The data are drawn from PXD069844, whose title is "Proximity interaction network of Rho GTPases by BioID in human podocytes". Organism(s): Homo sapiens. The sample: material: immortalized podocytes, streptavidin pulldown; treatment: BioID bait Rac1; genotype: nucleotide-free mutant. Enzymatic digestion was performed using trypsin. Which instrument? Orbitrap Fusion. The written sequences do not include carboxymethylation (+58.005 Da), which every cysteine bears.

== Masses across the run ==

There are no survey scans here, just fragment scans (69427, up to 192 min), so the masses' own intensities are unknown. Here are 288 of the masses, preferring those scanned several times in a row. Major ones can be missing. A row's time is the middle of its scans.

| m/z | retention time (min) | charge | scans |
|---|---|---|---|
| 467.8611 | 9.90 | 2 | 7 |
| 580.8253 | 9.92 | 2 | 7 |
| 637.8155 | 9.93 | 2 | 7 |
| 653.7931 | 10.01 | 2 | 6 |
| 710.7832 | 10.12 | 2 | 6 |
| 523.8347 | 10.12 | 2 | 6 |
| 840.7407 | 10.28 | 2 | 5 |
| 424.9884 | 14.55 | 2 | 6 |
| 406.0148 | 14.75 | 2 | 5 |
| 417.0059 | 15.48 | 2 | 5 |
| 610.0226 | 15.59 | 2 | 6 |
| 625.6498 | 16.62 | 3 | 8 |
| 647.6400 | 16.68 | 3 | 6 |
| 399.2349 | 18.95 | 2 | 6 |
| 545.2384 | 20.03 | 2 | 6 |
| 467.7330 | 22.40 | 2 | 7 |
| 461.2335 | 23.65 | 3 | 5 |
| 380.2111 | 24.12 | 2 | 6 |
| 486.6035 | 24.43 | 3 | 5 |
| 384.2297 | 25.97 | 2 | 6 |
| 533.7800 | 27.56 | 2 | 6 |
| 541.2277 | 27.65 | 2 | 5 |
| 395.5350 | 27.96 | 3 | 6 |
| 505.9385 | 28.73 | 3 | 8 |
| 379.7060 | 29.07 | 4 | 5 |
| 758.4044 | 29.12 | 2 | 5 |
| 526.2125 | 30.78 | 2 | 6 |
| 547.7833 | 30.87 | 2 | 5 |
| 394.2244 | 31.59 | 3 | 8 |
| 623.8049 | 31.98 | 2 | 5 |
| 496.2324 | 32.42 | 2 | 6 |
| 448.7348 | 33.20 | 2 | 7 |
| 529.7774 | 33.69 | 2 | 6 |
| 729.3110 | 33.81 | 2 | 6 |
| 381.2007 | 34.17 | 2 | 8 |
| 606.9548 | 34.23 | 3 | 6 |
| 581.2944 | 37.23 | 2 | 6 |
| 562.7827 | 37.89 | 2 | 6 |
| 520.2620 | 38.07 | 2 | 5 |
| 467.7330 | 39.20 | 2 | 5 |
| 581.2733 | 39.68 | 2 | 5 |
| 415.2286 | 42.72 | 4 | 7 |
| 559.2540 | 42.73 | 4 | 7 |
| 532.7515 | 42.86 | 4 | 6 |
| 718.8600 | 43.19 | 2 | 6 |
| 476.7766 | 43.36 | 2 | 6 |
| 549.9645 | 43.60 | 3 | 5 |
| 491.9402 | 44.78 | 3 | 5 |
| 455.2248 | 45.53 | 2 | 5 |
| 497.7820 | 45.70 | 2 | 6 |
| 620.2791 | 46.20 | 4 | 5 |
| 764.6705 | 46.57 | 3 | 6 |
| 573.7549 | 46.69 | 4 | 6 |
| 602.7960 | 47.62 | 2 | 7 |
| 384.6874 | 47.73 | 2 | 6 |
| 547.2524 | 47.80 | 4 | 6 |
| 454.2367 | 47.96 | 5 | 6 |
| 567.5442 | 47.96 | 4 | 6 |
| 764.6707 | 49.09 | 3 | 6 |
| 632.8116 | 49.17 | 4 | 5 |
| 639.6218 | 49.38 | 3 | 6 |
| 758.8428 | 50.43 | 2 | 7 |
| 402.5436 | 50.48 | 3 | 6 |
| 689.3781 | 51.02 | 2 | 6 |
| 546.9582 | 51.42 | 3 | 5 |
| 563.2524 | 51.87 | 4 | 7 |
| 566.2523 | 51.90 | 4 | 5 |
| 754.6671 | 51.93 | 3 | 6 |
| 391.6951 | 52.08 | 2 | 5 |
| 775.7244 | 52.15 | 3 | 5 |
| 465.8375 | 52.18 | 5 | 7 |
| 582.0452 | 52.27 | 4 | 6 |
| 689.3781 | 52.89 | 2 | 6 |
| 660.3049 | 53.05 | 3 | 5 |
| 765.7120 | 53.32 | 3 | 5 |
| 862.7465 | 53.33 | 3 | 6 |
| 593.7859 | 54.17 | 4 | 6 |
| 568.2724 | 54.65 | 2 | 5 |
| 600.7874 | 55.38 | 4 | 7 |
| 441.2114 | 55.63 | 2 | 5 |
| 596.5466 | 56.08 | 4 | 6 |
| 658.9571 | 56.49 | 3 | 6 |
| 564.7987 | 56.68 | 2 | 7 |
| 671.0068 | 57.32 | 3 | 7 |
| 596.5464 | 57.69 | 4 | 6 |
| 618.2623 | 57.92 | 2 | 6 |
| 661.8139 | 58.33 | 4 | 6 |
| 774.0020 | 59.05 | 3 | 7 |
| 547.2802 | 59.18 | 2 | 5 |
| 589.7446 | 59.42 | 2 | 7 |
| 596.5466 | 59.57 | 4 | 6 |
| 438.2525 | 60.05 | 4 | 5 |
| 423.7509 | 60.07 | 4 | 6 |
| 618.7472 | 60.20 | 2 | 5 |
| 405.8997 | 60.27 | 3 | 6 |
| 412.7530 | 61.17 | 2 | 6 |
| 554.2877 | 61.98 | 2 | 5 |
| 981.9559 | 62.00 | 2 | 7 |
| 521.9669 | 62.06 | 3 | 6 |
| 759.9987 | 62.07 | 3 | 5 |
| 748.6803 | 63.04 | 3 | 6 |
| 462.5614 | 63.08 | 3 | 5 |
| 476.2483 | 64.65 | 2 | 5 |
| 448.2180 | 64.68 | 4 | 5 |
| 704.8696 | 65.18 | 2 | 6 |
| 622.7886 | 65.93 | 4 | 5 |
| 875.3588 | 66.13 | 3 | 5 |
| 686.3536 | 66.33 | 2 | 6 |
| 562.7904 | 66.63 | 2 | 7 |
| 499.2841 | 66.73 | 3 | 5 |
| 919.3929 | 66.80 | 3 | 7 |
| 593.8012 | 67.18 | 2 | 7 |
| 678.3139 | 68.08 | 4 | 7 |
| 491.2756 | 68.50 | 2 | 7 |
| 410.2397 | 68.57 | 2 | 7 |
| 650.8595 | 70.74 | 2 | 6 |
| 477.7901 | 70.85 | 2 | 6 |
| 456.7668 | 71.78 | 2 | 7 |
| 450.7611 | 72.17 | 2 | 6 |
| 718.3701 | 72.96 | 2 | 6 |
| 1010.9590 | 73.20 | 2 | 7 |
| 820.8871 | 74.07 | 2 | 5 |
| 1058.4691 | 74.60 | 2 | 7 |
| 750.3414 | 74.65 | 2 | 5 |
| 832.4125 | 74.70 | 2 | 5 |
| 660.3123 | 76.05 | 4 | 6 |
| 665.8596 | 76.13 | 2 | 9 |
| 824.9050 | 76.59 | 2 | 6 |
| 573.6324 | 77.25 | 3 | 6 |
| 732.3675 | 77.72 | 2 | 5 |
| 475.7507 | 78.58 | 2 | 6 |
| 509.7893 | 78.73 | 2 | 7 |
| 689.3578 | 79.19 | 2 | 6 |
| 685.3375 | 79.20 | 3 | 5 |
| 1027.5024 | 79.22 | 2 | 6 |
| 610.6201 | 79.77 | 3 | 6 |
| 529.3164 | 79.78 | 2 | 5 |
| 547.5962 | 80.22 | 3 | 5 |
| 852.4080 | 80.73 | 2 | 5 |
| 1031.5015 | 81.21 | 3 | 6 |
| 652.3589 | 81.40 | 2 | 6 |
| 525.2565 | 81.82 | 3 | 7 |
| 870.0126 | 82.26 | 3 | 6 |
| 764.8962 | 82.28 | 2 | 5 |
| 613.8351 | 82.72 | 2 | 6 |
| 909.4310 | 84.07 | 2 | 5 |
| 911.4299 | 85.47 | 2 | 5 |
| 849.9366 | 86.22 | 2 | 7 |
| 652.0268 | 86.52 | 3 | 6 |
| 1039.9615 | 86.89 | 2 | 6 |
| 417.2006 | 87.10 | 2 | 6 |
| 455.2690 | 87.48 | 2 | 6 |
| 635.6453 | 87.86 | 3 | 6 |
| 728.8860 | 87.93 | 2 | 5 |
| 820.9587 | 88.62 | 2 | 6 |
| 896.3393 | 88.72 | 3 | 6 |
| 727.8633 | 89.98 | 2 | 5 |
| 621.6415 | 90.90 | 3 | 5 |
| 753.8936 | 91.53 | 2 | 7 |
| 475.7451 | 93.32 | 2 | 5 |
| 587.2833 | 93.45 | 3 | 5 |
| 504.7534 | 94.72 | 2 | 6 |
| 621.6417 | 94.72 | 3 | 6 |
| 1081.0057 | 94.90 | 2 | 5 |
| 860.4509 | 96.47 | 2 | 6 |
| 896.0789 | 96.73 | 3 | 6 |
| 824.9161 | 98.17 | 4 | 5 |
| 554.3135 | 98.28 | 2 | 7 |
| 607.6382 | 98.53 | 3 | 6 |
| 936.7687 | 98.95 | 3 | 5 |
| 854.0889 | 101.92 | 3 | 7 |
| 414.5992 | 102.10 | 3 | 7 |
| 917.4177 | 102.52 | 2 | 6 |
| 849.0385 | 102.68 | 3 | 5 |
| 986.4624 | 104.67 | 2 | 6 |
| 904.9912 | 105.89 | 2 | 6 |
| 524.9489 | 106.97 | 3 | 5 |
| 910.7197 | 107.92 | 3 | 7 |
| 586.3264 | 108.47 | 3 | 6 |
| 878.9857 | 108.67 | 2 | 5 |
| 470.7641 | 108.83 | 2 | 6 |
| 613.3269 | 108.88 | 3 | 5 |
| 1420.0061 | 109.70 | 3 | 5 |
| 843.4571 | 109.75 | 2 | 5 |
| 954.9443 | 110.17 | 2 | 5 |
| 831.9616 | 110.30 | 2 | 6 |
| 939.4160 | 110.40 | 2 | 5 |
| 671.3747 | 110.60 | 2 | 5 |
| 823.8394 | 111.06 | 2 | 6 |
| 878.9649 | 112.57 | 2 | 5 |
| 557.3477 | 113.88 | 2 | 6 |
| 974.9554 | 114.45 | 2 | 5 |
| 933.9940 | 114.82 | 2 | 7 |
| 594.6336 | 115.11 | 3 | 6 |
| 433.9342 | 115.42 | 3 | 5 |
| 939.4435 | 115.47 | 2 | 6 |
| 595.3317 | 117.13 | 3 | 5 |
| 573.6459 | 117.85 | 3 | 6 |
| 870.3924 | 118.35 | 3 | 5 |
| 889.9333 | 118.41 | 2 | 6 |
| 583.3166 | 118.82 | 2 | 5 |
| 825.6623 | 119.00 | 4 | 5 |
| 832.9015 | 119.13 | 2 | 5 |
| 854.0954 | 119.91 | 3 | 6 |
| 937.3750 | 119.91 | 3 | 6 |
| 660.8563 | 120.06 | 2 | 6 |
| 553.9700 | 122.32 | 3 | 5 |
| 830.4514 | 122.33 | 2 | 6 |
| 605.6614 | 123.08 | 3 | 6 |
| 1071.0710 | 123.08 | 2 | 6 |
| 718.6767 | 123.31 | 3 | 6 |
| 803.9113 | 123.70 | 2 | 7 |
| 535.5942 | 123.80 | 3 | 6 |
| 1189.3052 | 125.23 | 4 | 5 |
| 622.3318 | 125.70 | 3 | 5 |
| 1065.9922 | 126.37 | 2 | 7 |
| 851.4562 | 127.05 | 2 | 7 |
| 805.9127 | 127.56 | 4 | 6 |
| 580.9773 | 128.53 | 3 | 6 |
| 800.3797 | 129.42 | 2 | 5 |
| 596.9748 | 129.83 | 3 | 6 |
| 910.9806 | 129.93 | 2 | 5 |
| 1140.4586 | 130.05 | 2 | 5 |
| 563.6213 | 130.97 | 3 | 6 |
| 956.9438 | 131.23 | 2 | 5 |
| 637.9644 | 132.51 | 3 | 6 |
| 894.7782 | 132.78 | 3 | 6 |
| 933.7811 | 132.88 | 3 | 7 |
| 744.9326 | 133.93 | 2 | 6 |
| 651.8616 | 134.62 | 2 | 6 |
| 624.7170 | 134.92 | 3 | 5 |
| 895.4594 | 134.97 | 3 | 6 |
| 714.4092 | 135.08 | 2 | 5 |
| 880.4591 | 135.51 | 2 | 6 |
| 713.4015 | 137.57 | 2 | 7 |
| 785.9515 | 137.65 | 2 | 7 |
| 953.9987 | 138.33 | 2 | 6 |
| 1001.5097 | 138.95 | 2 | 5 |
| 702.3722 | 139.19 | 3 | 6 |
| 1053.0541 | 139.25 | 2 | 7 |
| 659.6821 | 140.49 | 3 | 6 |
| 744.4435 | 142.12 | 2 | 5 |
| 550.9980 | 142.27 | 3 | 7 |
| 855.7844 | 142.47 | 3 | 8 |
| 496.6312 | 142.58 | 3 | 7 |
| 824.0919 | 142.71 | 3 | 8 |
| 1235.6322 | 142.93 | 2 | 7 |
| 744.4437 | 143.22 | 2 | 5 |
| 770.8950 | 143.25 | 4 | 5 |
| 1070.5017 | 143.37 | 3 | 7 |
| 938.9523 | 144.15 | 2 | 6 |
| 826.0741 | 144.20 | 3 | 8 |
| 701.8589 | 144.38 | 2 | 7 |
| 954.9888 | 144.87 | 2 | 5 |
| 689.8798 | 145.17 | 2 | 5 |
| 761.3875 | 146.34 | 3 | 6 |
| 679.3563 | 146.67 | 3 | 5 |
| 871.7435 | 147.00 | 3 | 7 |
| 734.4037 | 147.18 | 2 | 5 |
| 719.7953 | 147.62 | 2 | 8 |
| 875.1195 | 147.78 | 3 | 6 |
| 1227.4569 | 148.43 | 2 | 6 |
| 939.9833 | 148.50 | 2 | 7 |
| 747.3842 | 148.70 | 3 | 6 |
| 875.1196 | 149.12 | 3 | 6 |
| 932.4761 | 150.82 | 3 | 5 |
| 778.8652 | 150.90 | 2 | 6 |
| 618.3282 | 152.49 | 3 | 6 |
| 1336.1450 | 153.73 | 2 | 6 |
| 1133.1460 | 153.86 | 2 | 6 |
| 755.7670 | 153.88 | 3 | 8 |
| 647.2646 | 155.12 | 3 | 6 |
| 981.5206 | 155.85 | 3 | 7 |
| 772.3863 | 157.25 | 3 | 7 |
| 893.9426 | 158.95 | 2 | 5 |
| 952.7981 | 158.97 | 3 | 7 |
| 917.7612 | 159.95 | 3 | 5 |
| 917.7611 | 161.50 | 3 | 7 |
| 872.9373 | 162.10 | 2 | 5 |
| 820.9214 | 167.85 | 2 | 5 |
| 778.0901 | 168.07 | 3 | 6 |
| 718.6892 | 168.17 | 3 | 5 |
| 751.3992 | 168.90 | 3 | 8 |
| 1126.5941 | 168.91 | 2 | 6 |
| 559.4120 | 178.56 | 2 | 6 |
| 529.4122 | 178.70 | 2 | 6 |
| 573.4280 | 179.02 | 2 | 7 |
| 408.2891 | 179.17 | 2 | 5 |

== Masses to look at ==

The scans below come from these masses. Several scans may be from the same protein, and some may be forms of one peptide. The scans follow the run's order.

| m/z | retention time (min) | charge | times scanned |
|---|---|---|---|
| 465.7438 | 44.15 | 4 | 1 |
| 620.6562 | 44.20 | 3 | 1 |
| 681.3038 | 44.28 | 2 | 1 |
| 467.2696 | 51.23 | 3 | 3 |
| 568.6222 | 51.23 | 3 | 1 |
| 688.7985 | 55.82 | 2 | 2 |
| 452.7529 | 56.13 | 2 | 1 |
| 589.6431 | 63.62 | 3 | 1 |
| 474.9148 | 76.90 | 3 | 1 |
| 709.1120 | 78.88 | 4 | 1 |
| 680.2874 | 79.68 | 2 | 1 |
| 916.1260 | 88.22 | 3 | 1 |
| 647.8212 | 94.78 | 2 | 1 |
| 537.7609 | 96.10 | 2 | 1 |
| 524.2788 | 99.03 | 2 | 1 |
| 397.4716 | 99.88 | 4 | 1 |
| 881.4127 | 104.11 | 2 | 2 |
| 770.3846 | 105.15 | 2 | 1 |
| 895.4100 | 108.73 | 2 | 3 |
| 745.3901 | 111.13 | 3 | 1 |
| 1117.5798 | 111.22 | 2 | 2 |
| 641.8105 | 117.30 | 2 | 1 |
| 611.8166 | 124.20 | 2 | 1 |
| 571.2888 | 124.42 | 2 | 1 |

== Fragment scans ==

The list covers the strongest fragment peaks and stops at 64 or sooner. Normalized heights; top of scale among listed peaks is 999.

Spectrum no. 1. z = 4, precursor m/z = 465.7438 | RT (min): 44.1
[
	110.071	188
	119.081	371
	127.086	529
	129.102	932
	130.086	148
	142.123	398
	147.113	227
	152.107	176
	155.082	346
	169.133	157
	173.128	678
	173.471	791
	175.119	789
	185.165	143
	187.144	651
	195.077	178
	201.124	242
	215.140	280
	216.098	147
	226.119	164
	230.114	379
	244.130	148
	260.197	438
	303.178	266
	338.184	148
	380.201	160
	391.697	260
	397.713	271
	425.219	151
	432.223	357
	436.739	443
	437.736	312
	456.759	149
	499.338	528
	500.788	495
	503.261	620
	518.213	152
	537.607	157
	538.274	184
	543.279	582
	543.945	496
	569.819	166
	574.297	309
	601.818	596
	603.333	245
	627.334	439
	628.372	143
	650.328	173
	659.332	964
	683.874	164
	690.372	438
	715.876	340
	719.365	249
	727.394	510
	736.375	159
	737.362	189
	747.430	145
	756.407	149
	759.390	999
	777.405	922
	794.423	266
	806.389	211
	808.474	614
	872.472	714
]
Identified fragments: 175.119: y1 +R, 499.338: y4 +PVK, 872.472: y7 +PM[Oxidation]E, 436.739: y7++, 500.788: y8++ +K, 601.818: y10++ +SD, 659.332: y11++ +D, 715.876: y12++ +L, 759.390: y13++ +S, 380.201: y13++++, 215.140: b2 +LT, 543.279: b10++, 808.474: y7-CH4SO, 569.819: y10-CH4SO++, 627.334: y11-CH4SO++, 650.328: y11-H2O++, 683.874: y12-CH4SO++, 727.394: y13-CH4SO++, 187.144: a2
Candidate peptides:
1. LTQSLDSDKPM[Oxidation]EPVKR, probability 99%
Source protein: Ras-associated and pleckstrin homology domains-containing protein 1 (RAPH1, Q70E73)

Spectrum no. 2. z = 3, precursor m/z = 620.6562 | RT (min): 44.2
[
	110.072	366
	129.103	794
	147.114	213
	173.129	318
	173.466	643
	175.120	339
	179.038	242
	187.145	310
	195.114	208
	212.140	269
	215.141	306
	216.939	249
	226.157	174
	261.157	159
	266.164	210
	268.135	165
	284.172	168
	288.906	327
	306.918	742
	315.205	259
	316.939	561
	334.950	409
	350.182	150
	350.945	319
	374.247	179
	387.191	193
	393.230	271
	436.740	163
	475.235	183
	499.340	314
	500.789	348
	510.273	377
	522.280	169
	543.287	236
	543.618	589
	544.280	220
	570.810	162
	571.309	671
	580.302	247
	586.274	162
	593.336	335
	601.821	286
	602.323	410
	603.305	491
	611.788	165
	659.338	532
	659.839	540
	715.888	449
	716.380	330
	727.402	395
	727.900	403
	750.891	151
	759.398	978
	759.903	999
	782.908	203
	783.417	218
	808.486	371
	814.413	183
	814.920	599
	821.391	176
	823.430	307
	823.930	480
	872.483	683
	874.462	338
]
Same neutral mass as scan 1, at another charge and at about the same time. The peaks in common include scan 1's y4, y7, y7++, y8++, y10++, y11++, y12++ and y13++.
Identified fragments: 175.120: y1 +R, 499.340: y4 +PVK, 872.483: y7 +PM[Oxidation]E, 436.740: y7++, 500.789: y8++ +K, 601.821: y10++ +SD, 659.338: y11++ +D, 715.888: y12++ +L, 759.398: y13++ +S, 823.430: y14++ +Q, 215.141: b2 +LT, 543.287: b10++, 750.891: y13-NH3++, 814.413: y14-H2O++, 814.920: y14-NH3++, 187.145: a2, 315.205: a3, 602.323: y10++ M+1, 659.839: y11++ M+1, 759.903: y13++ M+1, 823.930: y14++ M+1
Candidate peptides:
1. LTQSLDSDKPM[Oxidation]EPVKR, probability 99%
Source protein: Ras-associated and pleckstrin homology domains-containing protein 1 (RAPH1, Q70E73)

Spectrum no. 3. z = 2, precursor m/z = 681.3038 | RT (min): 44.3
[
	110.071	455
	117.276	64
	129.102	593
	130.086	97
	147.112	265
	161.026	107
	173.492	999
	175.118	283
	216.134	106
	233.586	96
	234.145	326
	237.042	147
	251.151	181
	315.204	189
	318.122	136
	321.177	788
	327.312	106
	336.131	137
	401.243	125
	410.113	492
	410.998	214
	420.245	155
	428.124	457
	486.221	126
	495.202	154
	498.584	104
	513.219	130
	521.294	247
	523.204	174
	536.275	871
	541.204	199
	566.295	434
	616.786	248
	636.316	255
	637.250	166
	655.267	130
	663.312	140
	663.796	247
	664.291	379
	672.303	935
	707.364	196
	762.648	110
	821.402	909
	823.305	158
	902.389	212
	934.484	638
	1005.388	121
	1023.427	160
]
Identified fragments: 147.112: y1 +K, 234.145: y2 +S, 321.177: y3 +S, 420.245: y4 +V, 521.294: y5 +T, 636.316: y6 +D, 707.364: y7 +A, 821.402: y8 +N, 934.484: y9 +L, 536.275: y10++ +H, 616.786: y11++ +C, 428.124: b3 +ECH, 541.204: b4 +L, 129.102: y1-H2O, 130.086: y1-NH3, 216.134: y2-H2O, 410.113: b3-H2O, 823.305: b7-H2O, 1023.427: b9-H2O, 672.303: parent-H2O++, 251.151: int HL, 110.071: imm(H)
Candidate peptides:
1. ECHLNADTVSSK, probability 99%
Source protein: AP-2 complex subunit beta (AP2B1, P63010)

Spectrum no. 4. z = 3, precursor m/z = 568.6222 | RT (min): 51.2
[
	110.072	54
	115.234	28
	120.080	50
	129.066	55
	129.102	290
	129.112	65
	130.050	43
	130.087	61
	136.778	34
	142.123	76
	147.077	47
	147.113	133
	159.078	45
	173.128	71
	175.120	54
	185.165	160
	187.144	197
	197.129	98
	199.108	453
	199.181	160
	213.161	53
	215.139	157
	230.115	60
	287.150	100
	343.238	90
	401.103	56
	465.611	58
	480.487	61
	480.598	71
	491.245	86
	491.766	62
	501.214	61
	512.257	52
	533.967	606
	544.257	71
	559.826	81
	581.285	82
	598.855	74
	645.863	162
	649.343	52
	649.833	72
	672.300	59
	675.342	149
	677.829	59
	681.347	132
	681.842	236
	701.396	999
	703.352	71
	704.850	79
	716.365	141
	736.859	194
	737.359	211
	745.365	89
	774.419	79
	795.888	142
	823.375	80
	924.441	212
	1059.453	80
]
Relative to scan 1, the neutral mass is about 156.10 Da lighter. The peaks in common include scan 1's b2. Shifted by that mass, divided by the ion's charge: scan 1's y4 to 343.238 (y3 here), y7 to 716.365 (y6 here), y11++ to 581.285 (y10++ here), y13++ to 681.347 (y12++ here).
Identified fragments: 147.113: y1 +K, 343.238: y3 +PV, 716.365: y6 +PM[Oxidation]E, 581.285: y10++, 681.347: y12++ +SL, 795.888: y14++ +TQ, 215.139: b2 +LT, 745.365: b7, 129.102: y1-H2O, 130.087: y1-NH3, 736.859: y13-NH3++, 197.129: b2-H2O, 672.300: b12-H2O++, 187.144: a2, 737.359: y13-NH3++ M+1
Candidate peptides:
1. LTQSLDSDKPM[Oxidation]EPVK, probability 99%
Source protein: Ras-associated and pleckstrin homology domains-containing protein 1 (RAPH1, Q70E73)

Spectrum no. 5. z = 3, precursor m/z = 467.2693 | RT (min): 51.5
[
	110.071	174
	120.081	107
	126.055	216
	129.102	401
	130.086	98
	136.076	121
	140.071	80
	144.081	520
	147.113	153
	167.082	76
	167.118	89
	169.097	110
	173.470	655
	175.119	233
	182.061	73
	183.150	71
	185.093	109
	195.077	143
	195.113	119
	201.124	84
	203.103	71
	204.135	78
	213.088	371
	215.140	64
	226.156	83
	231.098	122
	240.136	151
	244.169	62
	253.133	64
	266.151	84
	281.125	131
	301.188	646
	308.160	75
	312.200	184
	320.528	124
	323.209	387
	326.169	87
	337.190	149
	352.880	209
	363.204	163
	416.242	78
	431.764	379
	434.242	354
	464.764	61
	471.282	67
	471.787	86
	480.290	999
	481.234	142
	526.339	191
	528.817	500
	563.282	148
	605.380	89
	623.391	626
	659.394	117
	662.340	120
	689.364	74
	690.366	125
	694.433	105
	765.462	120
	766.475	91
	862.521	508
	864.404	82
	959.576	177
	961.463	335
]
Identified fragments: 147.113: y1 +K, 204.135: y2 +G, 301.188: y3 +P, 526.339: y5 +PK, 623.391: y6 +P, 312.200: y6++, 694.433: y7 +A, 765.462: y8 +A, 862.521: y9 +P, 431.764: y9++, 959.576: y10 +P, 480.290: y10++, 528.817: y11++ +P, 352.880: y11+++, 231.098: b2 +ET, 129.102: y1-H2O, 130.086: y1-NH3, 213.088: b2-H2O, 326.169: b3-H2O, 203.103: a2, 167.118: int PP-CO, 169.097: int PA, 195.113: int PP, 215.140: int TL, 226.156: int PK, 240.136: int PAA, 266.151: int PPA, 323.209: int PPK, 337.190: int PPAA, 363.204: int PPPA, 434.242: int PPPAA
Candidate peptides:
1. ETLPPPAAPPKPGK, probability 99%
Source protein: Ras-associated and pleckstrin homology domains-containing protein 1 (RAPH1, Q70E73)

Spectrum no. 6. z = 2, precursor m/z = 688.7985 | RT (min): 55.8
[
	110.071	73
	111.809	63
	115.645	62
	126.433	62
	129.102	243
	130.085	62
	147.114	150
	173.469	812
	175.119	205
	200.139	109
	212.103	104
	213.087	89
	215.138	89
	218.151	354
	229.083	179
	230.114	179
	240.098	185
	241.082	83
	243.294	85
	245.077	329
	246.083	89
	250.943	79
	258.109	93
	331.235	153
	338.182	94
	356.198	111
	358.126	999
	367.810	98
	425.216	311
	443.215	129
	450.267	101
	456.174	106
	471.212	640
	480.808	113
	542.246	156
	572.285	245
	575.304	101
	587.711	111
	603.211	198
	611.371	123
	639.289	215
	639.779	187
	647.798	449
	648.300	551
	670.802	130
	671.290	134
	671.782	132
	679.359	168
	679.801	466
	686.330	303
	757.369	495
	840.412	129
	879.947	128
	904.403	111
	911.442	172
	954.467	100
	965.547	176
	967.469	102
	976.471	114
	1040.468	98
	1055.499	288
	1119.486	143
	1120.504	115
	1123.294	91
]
Identified fragments: 175.119: y1 +R, 338.182: y2 +Y, 425.216: y3 +S, 572.285: y4 +F, 686.330: y5 +N, 757.369: y6 +A, 904.403: y7 +M[Oxidation], 1119.486: y9 +TN, 258.109: b2 +QE, 1055.499: y9-CH4SO, 240.098: b2-H2O, 241.082: b2-NH3, 456.174: b4-NH3, 603.211: b5-NH3, 230.114: a2, 679.801: parent-H2O++
Candidate peptides:
1. QETNM[Oxidation]ANFSYR, probability 99%
Source protein: Ras-associated and pleckstrin homology domains-containing protein 1 (RAPH1, Q70E73)

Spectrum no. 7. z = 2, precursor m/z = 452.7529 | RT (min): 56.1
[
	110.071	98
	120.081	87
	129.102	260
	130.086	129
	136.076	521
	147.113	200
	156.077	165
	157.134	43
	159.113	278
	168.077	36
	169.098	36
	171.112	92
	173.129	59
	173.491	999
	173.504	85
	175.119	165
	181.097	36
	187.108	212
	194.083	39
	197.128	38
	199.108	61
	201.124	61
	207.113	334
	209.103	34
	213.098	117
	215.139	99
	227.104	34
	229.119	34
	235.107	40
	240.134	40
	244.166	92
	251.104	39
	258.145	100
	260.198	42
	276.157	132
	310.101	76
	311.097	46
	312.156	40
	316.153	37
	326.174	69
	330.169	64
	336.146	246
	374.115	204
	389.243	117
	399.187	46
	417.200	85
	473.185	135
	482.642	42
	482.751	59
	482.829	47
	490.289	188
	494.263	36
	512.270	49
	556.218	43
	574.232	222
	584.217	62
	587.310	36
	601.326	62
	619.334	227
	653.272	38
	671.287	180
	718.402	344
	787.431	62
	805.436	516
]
Identified fragments: 147.113: y1 +K, 276.157: y2 +E, 389.243: y3 +L, 490.289: y4 +T, 619.334: y5 +E, 718.402: y6 +V, 805.436: y7 +S, 187.108: b2 +VS, 129.102: y1-H2O, 130.086: y1-NH3, 258.145: y2-H2O, 601.326: y5-H2O, 787.431: y7-H2O, 169.098: b2-H2O, 159.113: a2, 312.156: int VET-H2O, 316.153: int SVE, 330.169: int VET, 417.200: int SVET
Candidate peptides:
1. VSVETLEK, probability 99%
Source protein: Protein diaphanous homolog 3 (DIAPH3, Q9NSV4)

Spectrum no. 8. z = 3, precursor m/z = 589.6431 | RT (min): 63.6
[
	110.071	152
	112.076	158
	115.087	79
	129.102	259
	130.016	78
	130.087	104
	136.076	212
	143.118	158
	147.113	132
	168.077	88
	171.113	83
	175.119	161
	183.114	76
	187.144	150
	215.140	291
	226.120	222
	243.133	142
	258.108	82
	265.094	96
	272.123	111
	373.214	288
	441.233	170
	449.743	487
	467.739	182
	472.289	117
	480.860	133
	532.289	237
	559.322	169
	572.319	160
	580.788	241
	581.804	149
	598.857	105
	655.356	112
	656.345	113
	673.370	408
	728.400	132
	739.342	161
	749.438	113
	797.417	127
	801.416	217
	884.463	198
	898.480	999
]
Identified fragments: 175.119: y1 +R, 373.214: y3 +TP, 472.289: y4 +V, 559.322: y5 +S, 673.370: y6 +N, 801.416: y7 +Q, 898.480: y8 +P, 449.743: y8++, 171.113: b2 +GL, 655.356: y6-H2O, 656.345: y6-NH3, 441.233: y8-NH3++, 739.342: b7-NH3, 143.118: a2, 226.120: int PQ
Candidate peptides:
1. GLSQNQQIPQNSVTPR, probability 99%
Source protein: Protein ELYS (AHCTF1, Q8WYP5)

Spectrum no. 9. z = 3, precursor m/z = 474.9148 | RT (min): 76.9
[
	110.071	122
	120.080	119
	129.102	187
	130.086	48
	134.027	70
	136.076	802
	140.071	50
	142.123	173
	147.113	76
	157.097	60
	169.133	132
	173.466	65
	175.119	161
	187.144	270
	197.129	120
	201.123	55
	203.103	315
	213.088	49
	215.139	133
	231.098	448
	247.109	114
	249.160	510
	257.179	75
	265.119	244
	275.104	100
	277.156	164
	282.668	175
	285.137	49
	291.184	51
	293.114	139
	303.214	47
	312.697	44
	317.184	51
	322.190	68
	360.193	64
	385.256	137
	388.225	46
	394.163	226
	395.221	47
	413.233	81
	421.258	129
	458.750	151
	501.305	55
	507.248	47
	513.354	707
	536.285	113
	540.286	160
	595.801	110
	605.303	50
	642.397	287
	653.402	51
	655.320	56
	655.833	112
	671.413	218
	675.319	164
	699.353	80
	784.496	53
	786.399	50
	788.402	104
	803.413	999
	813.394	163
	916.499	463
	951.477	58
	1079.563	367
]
Identified fragments: 147.113: y1 +K, 303.214: y2 +R, 513.354: y4 +PL, 257.179: y4++, 642.397: y5 +E, 803.413: y6 +C, 916.499: y7 +L, 458.750: y7++, 1079.563: y8 +Y, 540.286: y8++, 215.139: b2 +IT, 507.248: b4 +EY, 129.102: y1-H2O, 130.086: y1-NH3, 312.697: y5-H2O++, 595.801: y9-H2O++, 197.129: b2-H2O, 187.144: a2, 203.103: int TE-CO, 213.088: int TE-H2O, 231.098: int TE, 249.160: int YL-CO, 265.119: int EY-CO, 275.104: int EY-H2O, 277.156: int YL, 293.114: int EY, 394.163: int TEY, 136.076: imm(Y)
Candidate peptides:
1. ITEYLCEPLRK, probability 99%
Source protein: AP-2 complex subunit beta (AP2B1, P63010) (or a close relative)

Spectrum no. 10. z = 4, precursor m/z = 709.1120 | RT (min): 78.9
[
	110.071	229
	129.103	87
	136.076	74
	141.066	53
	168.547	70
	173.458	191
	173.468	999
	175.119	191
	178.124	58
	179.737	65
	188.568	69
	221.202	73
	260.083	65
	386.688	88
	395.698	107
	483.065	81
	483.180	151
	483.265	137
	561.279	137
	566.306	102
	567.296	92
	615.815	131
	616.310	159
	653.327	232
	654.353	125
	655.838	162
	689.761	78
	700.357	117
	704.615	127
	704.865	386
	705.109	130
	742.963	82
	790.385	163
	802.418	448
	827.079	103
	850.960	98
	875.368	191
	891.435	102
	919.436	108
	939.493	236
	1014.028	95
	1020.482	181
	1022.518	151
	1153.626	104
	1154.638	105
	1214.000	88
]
Identified fragments: 175.119: y1 +R, 653.327: y5, 790.385: y6 +H, 395.698: y6++, 919.436: y7 +E, 1020.482: y8 +T, 615.815: y10++ +PI, 891.435: y15++, 939.493: b8, 1153.626: b10 +LT, 802.418: b14++, 1022.518: b18++, 386.688: y6-H2O++, 1014.028: b18-NH3++, 704.615: parent-H2O++++, 704.865: parent-NH3++++, 110.071: imm(H), 136.076: imm(Y), 1154.638: b10 M+1
Candidate peptides:
1. VTRPQELDLTHQGQPITEHSYLDR, probability 90%
Source protein: a variant or close relative of Ras-associated and pleckstrin homology domains-containing protein 1 (RAPH1, Q70E73)

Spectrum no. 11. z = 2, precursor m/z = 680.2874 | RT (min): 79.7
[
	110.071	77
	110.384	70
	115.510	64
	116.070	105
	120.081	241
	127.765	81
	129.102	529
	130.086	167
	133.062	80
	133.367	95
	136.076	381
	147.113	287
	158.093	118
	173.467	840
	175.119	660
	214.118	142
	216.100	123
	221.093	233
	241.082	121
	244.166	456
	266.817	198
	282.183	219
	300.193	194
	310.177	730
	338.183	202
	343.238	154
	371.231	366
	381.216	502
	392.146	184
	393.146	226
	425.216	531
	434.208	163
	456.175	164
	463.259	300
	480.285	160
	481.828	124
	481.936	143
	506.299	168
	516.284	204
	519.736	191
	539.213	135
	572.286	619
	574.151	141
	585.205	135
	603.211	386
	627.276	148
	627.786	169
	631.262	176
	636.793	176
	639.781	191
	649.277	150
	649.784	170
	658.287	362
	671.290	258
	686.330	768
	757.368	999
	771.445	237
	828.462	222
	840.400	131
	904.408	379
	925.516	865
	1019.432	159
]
Against scan 6, the neutral mass is about 17.02 Da lighter. Shared peaks include scan 6's y1, y2, y3, y4, y5, y6 and y7. Shifted by that mass: that scan's b2 to 241.082.
Identified fragments: 175.119: y1 +R, 338.183: y2 +Y, 425.216: y3 +S, 572.286: y4 +F, 686.330: y5 +N, 757.368: y6 +A, 904.408: y7 +M[Oxidation], 241.082: b2 +[Gln->pyro-Glu]-QE, 456.175: b4 +TN, 603.211: b5 +M[Oxidation], 158.093: y1-NH3, 840.400: y7-CH4SO, 539.213: b5-CH4SO, 585.205: b5-H2O, 120.081: imm(F), 136.076: imm(Y)
Candidate peptides:
1. [Gln->pyro-Glu]-QETNM[Oxidation]ANFSYR, probability 99%
Source protein: Ras-associated and pleckstrin homology domains-containing protein 1 (RAPH1, Q70E73)

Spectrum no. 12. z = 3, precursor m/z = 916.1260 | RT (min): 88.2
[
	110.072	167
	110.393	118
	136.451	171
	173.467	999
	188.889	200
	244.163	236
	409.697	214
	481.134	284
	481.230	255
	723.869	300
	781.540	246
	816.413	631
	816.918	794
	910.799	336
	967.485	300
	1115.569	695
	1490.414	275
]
Identified fragments: 1115.569: y10, 967.485: b8, 723.869: b12++, 816.413: b14++ +GQ, 110.072: imm(H), 816.918: b14++ M+1
Candidate peptides:
1. [Formyl]-VTRPQELDLTHQGQPITEEEQAAK, probability 25%
Source protein: Ras-associated and pleckstrin homology domains-containing protein 1 (RAPH1, Q70E73), if the peptide is right

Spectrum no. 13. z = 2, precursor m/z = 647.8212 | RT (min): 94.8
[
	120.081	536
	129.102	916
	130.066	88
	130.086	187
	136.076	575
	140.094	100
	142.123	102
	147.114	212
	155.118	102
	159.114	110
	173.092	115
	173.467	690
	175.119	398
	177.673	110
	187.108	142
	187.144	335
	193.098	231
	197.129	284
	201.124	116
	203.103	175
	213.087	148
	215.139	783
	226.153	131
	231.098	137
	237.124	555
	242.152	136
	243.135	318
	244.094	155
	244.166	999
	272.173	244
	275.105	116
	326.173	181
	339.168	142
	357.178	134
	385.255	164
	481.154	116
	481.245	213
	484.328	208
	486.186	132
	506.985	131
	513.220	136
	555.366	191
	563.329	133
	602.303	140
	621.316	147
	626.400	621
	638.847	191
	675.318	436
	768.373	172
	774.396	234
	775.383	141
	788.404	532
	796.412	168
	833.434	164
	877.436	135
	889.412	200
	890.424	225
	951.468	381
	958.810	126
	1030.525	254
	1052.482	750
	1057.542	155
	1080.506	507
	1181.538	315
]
Against scan 9, this peptide measures about 128.09 Da lighter. The peaks in common include that scan's b2. Moved by the same mass: scan 9's y2 to 175.119 (y1 here), y4 to 385.255 (y3 here), y6 to 675.318 (y5 here), y7 to 788.404 (y6 here), y8 to 951.468 (y7 here).
Identified fragments: 175.119: y1 +R, 385.255: y3 +PL, 675.318: y5 +CE, 788.404: y6 +L, 951.468: y7 +Y, 1080.506: y8 +E, 1181.538: y9 +T, 215.139: b2 +IT, 197.129: b2-H2O, 326.173: b3-H2O, 187.144: a2, 136.076: imm(Y)
Candidate peptides:
1. ITEYLCEPLR, probability 99%
Source protein: AP-2 complex subunit beta (AP2B1, P63010) (or a close relative)

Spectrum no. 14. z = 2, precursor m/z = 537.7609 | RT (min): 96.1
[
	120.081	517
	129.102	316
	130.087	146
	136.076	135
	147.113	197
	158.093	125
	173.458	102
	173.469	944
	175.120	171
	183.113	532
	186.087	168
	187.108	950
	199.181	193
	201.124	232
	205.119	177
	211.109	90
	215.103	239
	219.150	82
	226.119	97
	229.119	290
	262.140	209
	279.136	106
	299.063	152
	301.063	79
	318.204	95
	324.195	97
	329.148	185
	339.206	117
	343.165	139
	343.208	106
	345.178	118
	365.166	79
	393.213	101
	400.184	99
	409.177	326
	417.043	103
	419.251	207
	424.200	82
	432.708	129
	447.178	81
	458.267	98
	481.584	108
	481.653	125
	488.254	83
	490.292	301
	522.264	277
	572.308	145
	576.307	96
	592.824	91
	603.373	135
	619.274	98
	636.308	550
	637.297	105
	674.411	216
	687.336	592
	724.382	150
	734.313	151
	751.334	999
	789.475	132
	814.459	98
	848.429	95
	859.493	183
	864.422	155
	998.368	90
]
Identified fragments: 147.113: y1 +K, 262.140: y2 +D, 409.177: y3 +M[Oxidation], 522.264: y4 +L, 636.308: y5 +N, 751.334: y6 +D, 864.422: y7 +L, 432.708: y7++, 211.109: b2 +[Gln->pyro-Glu]-QV, 324.195: b3 +L, 129.102: y1-H2O, 130.087: y1-NH3, 345.178: y3-CH4SO, 458.267: y4-CH4SO, 572.308: y5-CH4SO, 619.274: y5-NH3, 687.336: y6-CH4SO, 734.313: y6-NH3, 424.200: y7-NH3++, 183.113: a2, 343.165: int LDN
Candidate peptides:
1. [Gln->pyro-Glu]-QVLDNLM[Oxidation]DK, probability 99%
Source protein: Ras-associated and pleckstrin homology domains-containing protein 1 (RAPH1, Q70E73)

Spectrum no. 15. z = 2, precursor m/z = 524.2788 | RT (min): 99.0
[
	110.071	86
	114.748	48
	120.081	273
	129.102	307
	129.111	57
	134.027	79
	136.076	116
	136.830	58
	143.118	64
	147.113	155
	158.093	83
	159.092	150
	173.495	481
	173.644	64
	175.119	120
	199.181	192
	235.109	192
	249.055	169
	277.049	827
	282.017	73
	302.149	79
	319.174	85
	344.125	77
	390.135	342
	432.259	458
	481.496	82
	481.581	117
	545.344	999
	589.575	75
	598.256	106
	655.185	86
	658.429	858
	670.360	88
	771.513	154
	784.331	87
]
Identified fragments: 175.119: y1 +R, 319.174: y3 +SG, 432.259: y4 +I, 545.344: y5 +I, 658.429: y6 +I, 771.513: y7 +I, 277.049: b2 +CD, 390.135: b3 +I, 158.093: y1-NH3, 302.149: y3-NH3, 134.027: a1, 249.055: a2
Candidate peptides:
1. CDIIIISGR, probability 99%
Source protein: Vigilin (HDLBP, Q00341)

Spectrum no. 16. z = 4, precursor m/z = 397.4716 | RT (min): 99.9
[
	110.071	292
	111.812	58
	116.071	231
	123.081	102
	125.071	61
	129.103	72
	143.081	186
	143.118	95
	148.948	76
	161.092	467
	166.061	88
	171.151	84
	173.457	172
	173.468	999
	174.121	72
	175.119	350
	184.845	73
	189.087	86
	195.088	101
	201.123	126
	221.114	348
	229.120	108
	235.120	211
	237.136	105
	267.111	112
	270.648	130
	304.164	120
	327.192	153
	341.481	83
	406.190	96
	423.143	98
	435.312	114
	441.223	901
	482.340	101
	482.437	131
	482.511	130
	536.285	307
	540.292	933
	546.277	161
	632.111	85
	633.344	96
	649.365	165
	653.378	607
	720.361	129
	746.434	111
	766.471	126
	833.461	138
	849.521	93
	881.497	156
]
Identified fragments: 175.119: y1 +R, 304.164: y2 +E, 441.223: y3 +H, 221.114: y3++, 540.292: y4 +V, 270.648: y4++, 653.378: y5 +L, 327.192: y5++, 766.471: y6 +I, 881.497: y7 +D, 189.087: b2 +TS, 633.344: b12-H2O++, 161.092: a2, 195.088: int HG, 201.123: int LD-CO, 229.120: int LD, 235.120: int PH, 237.136: int VH, 267.111: int HE, 110.071: imm(H)
Candidate peptides:
1. TSPHGILDILVHER, probability 99%
Source protein: Protein ELYS (AHCTF1, Q8WYP5)

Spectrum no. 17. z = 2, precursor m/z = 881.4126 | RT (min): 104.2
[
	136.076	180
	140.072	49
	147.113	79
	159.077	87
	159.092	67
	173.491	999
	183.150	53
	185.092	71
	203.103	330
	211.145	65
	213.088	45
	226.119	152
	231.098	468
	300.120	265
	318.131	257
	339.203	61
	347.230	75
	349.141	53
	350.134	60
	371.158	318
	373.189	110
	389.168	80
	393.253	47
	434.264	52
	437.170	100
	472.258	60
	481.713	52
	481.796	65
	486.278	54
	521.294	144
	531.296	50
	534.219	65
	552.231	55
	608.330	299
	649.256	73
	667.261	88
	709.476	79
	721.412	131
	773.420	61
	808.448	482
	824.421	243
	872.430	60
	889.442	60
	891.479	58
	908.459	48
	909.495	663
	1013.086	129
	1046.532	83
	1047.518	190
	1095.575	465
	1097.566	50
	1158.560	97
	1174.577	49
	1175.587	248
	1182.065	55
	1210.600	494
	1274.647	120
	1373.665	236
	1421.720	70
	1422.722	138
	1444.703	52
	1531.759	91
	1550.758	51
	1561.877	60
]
Identified fragments: 147.113: y1 +K, 347.230: y3 +SI, 434.264: y4 +S, 521.294: y5 +S, 608.330: y6 +S, 721.412: y7 +L, 808.448: y8 +S, 909.495: y9 +T, 1095.575: y10 +W, 1210.600: y11 +D, 1373.665: y12 +Y, 1444.703: y13 +A, 231.098: b2 +TE, 318.131: b3 +S, 389.168: b4 +A, 552.231: b5 +Y, 667.261: b6 +D, 891.479: y9-H2O, 213.088: b2-H2O, 300.120: b3-H2O, 371.158: b4-H2O, 534.219: b5-H2O, 649.256: b6-H2O, 203.103: a2, 159.077: int SA, 350.134: int AYD, 437.170: int SAYD, 136.076: imm(Y), 159.092: imm(W)
Candidate peptides:
1. TESAYDWTSLSSSSIK, probability 99%
Source protein: Ras-associated and pleckstrin homology domains-containing protein 1 (RAPH1, Q70E73)

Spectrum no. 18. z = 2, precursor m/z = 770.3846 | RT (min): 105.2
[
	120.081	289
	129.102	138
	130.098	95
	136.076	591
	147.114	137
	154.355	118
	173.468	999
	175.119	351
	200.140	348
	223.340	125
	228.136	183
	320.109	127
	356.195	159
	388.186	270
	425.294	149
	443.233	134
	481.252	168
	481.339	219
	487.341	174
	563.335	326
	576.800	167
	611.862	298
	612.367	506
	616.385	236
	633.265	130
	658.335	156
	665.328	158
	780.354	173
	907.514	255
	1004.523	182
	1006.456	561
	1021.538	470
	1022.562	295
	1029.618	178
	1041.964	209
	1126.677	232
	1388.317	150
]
Identified fragments: 175.119: y1 +R, 487.341: y4 +ALK, 616.385: y5 +E, 907.514: y7 +YQ, 1021.538: y8 +N, 576.800: y9++ +M, 658.335: y10++ +Y, 388.186: b3 +[Gln->pyro-Glu]-QLY, 633.265: b5 +MN, 1004.523: y8-NH3, 136.076: imm(Y)
Candidate peptides:
1. [Gln->pyro-Glu]-QLYMNYQEALKR, probability 99%
Source protein: Ras-associated and pleckstrin homology domains-containing protein 1 (RAPH1, Q70E73)

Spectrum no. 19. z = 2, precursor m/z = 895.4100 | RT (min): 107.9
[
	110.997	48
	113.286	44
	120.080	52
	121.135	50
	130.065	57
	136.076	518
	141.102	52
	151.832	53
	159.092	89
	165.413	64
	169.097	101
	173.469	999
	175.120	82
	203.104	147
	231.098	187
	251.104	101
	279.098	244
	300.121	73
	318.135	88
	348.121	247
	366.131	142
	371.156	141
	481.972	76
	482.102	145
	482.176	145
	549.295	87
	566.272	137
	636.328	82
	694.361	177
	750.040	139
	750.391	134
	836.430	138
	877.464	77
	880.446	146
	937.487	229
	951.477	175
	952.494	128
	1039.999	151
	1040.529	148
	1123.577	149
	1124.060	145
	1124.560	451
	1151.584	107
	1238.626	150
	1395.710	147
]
Identified fragments: 549.295: y5, 636.328: y6 +S, 836.430: y8 +SL, 937.487: y9 +T, 1123.577: y10 +W, 1238.626: y11 +D, 231.098: b2 +TE, 318.135: b3 +S, 300.121: b3-H2O, 371.156: b4-H2O, 203.104: a2, 136.076: imm(Y), 159.092: imm(W)
Candidate peptides:
1. TESAYDWTSLSSS[Formyl]SIK, probability 15%
2. TESAYDWTSLSSSS[Formyl]IK, probability 15%
3. TESAYDWTSLSS[Formyl]SSIK, probability 10%
Source protein: Ras-associated and pleckstrin homology domains-containing protein 1 (RAPH1, Q70E73), if the peptide is right

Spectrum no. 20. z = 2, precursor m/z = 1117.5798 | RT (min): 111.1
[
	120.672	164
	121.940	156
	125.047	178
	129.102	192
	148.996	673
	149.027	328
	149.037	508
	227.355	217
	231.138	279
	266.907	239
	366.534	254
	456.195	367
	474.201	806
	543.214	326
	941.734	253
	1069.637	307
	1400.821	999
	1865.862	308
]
Identified fragments: 1400.821: y14, 474.201: b4, 129.102: y1-H2O, 456.195: b4-H2O
Candidate peptides:
1. [Gln->pyro-Glu]-QQSFCAKPPPSPLSPVPSVVK, probability 60%
Source protein: Ras-associated and pleckstrin homology domains-containing protein 1 (RAPH1, Q70E73), if the peptide is right

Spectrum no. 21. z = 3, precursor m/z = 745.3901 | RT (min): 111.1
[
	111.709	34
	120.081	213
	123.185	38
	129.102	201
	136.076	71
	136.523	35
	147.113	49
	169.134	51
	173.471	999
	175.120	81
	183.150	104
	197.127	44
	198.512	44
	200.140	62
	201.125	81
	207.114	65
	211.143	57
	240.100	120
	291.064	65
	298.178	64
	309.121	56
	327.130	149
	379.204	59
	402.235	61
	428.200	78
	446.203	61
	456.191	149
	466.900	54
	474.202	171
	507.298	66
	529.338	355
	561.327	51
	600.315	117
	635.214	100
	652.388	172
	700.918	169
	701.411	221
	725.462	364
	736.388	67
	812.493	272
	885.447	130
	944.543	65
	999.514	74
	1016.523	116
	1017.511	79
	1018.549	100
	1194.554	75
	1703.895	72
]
Identified fragments: 147.113: y1 +K, 529.338: y5, 725.462: y7 +PV, 812.493: y8 +S, 652.388: y13++, 700.918: y14++ +P, 240.100: b2 +[Gln->pyro-Glu]-QQ, 327.130: b3 +S, 474.202: b4 +F, 635.214: b5 +C, 129.102: y1-H2O, 309.121: b3-H2O, 456.191: b4-H2O, 446.203: a4, 298.178: int SPL, 120.081: imm(F)
Candidate peptides:
1. [Gln->pyro-Glu]-QQSFCAKPPPSPLSPVPSVVK, probability 99%
Source protein: Ras-associated and pleckstrin homology domains-containing protein 1 (RAPH1, Q70E73)

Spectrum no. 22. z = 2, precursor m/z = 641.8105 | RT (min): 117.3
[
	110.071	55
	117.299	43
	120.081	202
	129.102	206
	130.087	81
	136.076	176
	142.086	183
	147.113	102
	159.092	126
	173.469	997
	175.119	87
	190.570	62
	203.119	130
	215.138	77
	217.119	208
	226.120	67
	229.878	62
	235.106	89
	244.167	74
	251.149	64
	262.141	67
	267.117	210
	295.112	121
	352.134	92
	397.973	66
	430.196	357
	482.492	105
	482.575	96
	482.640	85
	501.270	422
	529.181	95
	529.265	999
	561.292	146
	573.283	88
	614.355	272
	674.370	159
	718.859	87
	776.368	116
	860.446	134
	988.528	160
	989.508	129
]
Identified fragments: 147.113: y1 +K, 262.141: y2 +D, 561.292: y5 +GEL, 674.370: y6 +L, 860.446: y7 +W, 988.528: y9 +GA, 295.112: b2 +M[Oxidation]F, 352.134: b3 +G, 129.102: y1-H2O, 130.087: y1-NH3, 267.117: a2, 120.081: imm(F), 159.092: imm(W)
Candidate peptides:
1. M[Oxidation]FGAWLGELDK, probability 99%
Source protein: Ras-associated and pleckstrin homology domains-containing protein 1 (RAPH1, Q70E73)

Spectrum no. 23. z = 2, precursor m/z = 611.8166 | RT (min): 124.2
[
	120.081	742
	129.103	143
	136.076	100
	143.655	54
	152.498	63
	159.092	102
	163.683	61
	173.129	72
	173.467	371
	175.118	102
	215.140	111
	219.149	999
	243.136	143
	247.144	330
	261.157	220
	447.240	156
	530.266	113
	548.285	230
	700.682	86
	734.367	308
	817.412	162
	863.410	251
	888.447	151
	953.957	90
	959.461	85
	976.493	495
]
Identified fragments: 261.157: y2 +NK, 447.240: y3 +W, 548.285: y4 +T, 734.367: y5 +W, 863.410: y6 +E, 976.493: y7 +L, 247.144: b2 +FV, 129.103: y1-H2O, 959.461: y7-NH3, 219.149: a2, 215.140: int LE-CO, 243.136: int LE, 530.266: int LEWT, 120.081: imm(F), 159.092: imm(W)
Candidate peptides:
1. FVLEWTWNK, probability 99%
Source protein: Protein ELYS (AHCTF1, Q8WYP5)

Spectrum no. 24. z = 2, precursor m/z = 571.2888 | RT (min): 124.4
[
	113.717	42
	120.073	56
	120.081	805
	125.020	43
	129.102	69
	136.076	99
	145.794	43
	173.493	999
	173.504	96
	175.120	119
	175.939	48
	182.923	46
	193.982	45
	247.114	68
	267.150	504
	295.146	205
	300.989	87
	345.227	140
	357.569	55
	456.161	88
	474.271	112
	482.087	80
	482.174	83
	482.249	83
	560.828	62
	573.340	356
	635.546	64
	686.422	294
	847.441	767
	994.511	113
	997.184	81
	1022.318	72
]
Identified fragments: 175.120: y1 +R, 345.227: y3 +GL, 474.271: y4 +E, 573.340: y5 +V, 686.422: y6 +I, 847.441: y7 +C, 994.511: y8 +F, 295.146: b2 +FF, 456.161: b3 +C, 267.150: a2, 120.081: imm(F)
Candidate peptides:
1. FFCIVEGLR, probability 99%
Source protein: Protein diaphanous homolog 3 (DIAPH3, Q9NSV4)

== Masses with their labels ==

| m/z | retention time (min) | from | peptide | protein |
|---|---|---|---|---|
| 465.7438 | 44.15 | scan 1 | LTQSLDSDKPM[Oxidation]EPVKR | RAPH1 |
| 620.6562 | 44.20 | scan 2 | LTQSLDSDKPM[Oxidation]EPVKR | RAPH1 |
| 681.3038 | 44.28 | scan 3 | ECHLNADTVSSK | AP2B1 |
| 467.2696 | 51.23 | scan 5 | ETLPPPAAPPKPGK | RAPH1 |
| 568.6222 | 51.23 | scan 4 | LTQSLDSDKPM[Oxidation]EPVK | RAPH1 |
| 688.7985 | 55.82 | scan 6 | QETNM[Oxidation]ANFSYR | RAPH1 |
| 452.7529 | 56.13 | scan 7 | VSVETLEK | DIAPH3 |
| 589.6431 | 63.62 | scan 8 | GLSQNQQIPQNSVTPR | AHCTF1 |
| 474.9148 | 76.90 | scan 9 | ITEYLCEPLRK | AP2B1 (or a close relative) |
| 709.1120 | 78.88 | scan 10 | VTRPQELDLTHQGQPITEHSYLDR | a variant or close relative of RAPH1 |
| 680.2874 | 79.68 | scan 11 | [Gln->pyro-Glu]-QETNM[Oxidation]ANFSYR | RAPH1 |
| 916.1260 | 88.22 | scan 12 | [Formyl]-VTRPQELDLTHQGQPITEEEQAAK (only a guess) | RAPH1, if the peptide is right |
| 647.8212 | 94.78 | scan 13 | ITEYLCEPLR | AP2B1 (or a close relative) |
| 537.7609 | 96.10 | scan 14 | [Gln->pyro-Glu]-QVLDNLM[Oxidation]DK | RAPH1 |
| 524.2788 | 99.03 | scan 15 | CDIIIISGR | HDLBP |
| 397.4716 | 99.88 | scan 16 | TSPHGILDILVHER | AHCTF1 |
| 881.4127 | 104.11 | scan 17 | TESAYDWTSLSSSSIK | RAPH1 |
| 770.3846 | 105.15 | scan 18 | [Gln->pyro-Glu]-QLYMNYQEALKR | RAPH1 |
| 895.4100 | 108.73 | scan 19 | TESAYDWTSLSSS[Formyl]SIK (only a guess) | RAPH1, if the peptide is right |
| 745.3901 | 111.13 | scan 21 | [Gln->pyro-Glu]-QQSFCAKPPPSPLSPVPSVVK | RAPH1 |
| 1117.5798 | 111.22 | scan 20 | [Gln->pyro-Glu]-QQSFCAKPPPSPLSPVPSVVK (uncertain) | RAPH1, if the peptide is right |
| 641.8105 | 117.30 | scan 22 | M[Oxidation]FGAWLGELDK | RAPH1 |
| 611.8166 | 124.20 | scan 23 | FVLEWTWNK | AHCTF1 |
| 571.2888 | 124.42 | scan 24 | FFCIVEGLR | DIAPH3 |

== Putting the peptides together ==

- Scans 1, 2, 4, 5, 6, 10, 11, 14, 17, 18, 21 and 22: 10 peptides of Ras-associated and pleckstrin homology domains-containing protein 1 (RAPH1, Q70E73) or of its close relatives. Scans 12, 19 and 20 may belong here too.
- Scans 3, 9 and 13: 3 peptides of AP-2 complex subunit beta (AP2B1, P63010). These scans cover residues 118-128 and 856-867 of its 937 residues. 2 of the peptides could also come from a close relative.
- Scans 7 and 24: 2 peptides of Protein diaphanous homolog 3 (DIAPH3, Q9NSV4). These scans cover residues 323-331 and 913-920 of its 1193 residues.
- Scans 8, 16 and 23: 3 peptides of Protein ELYS (AHCTF1, Q8WYP5). These scans cover residues 440-453, 582-590 and 1795-1810 of its 2266 residues.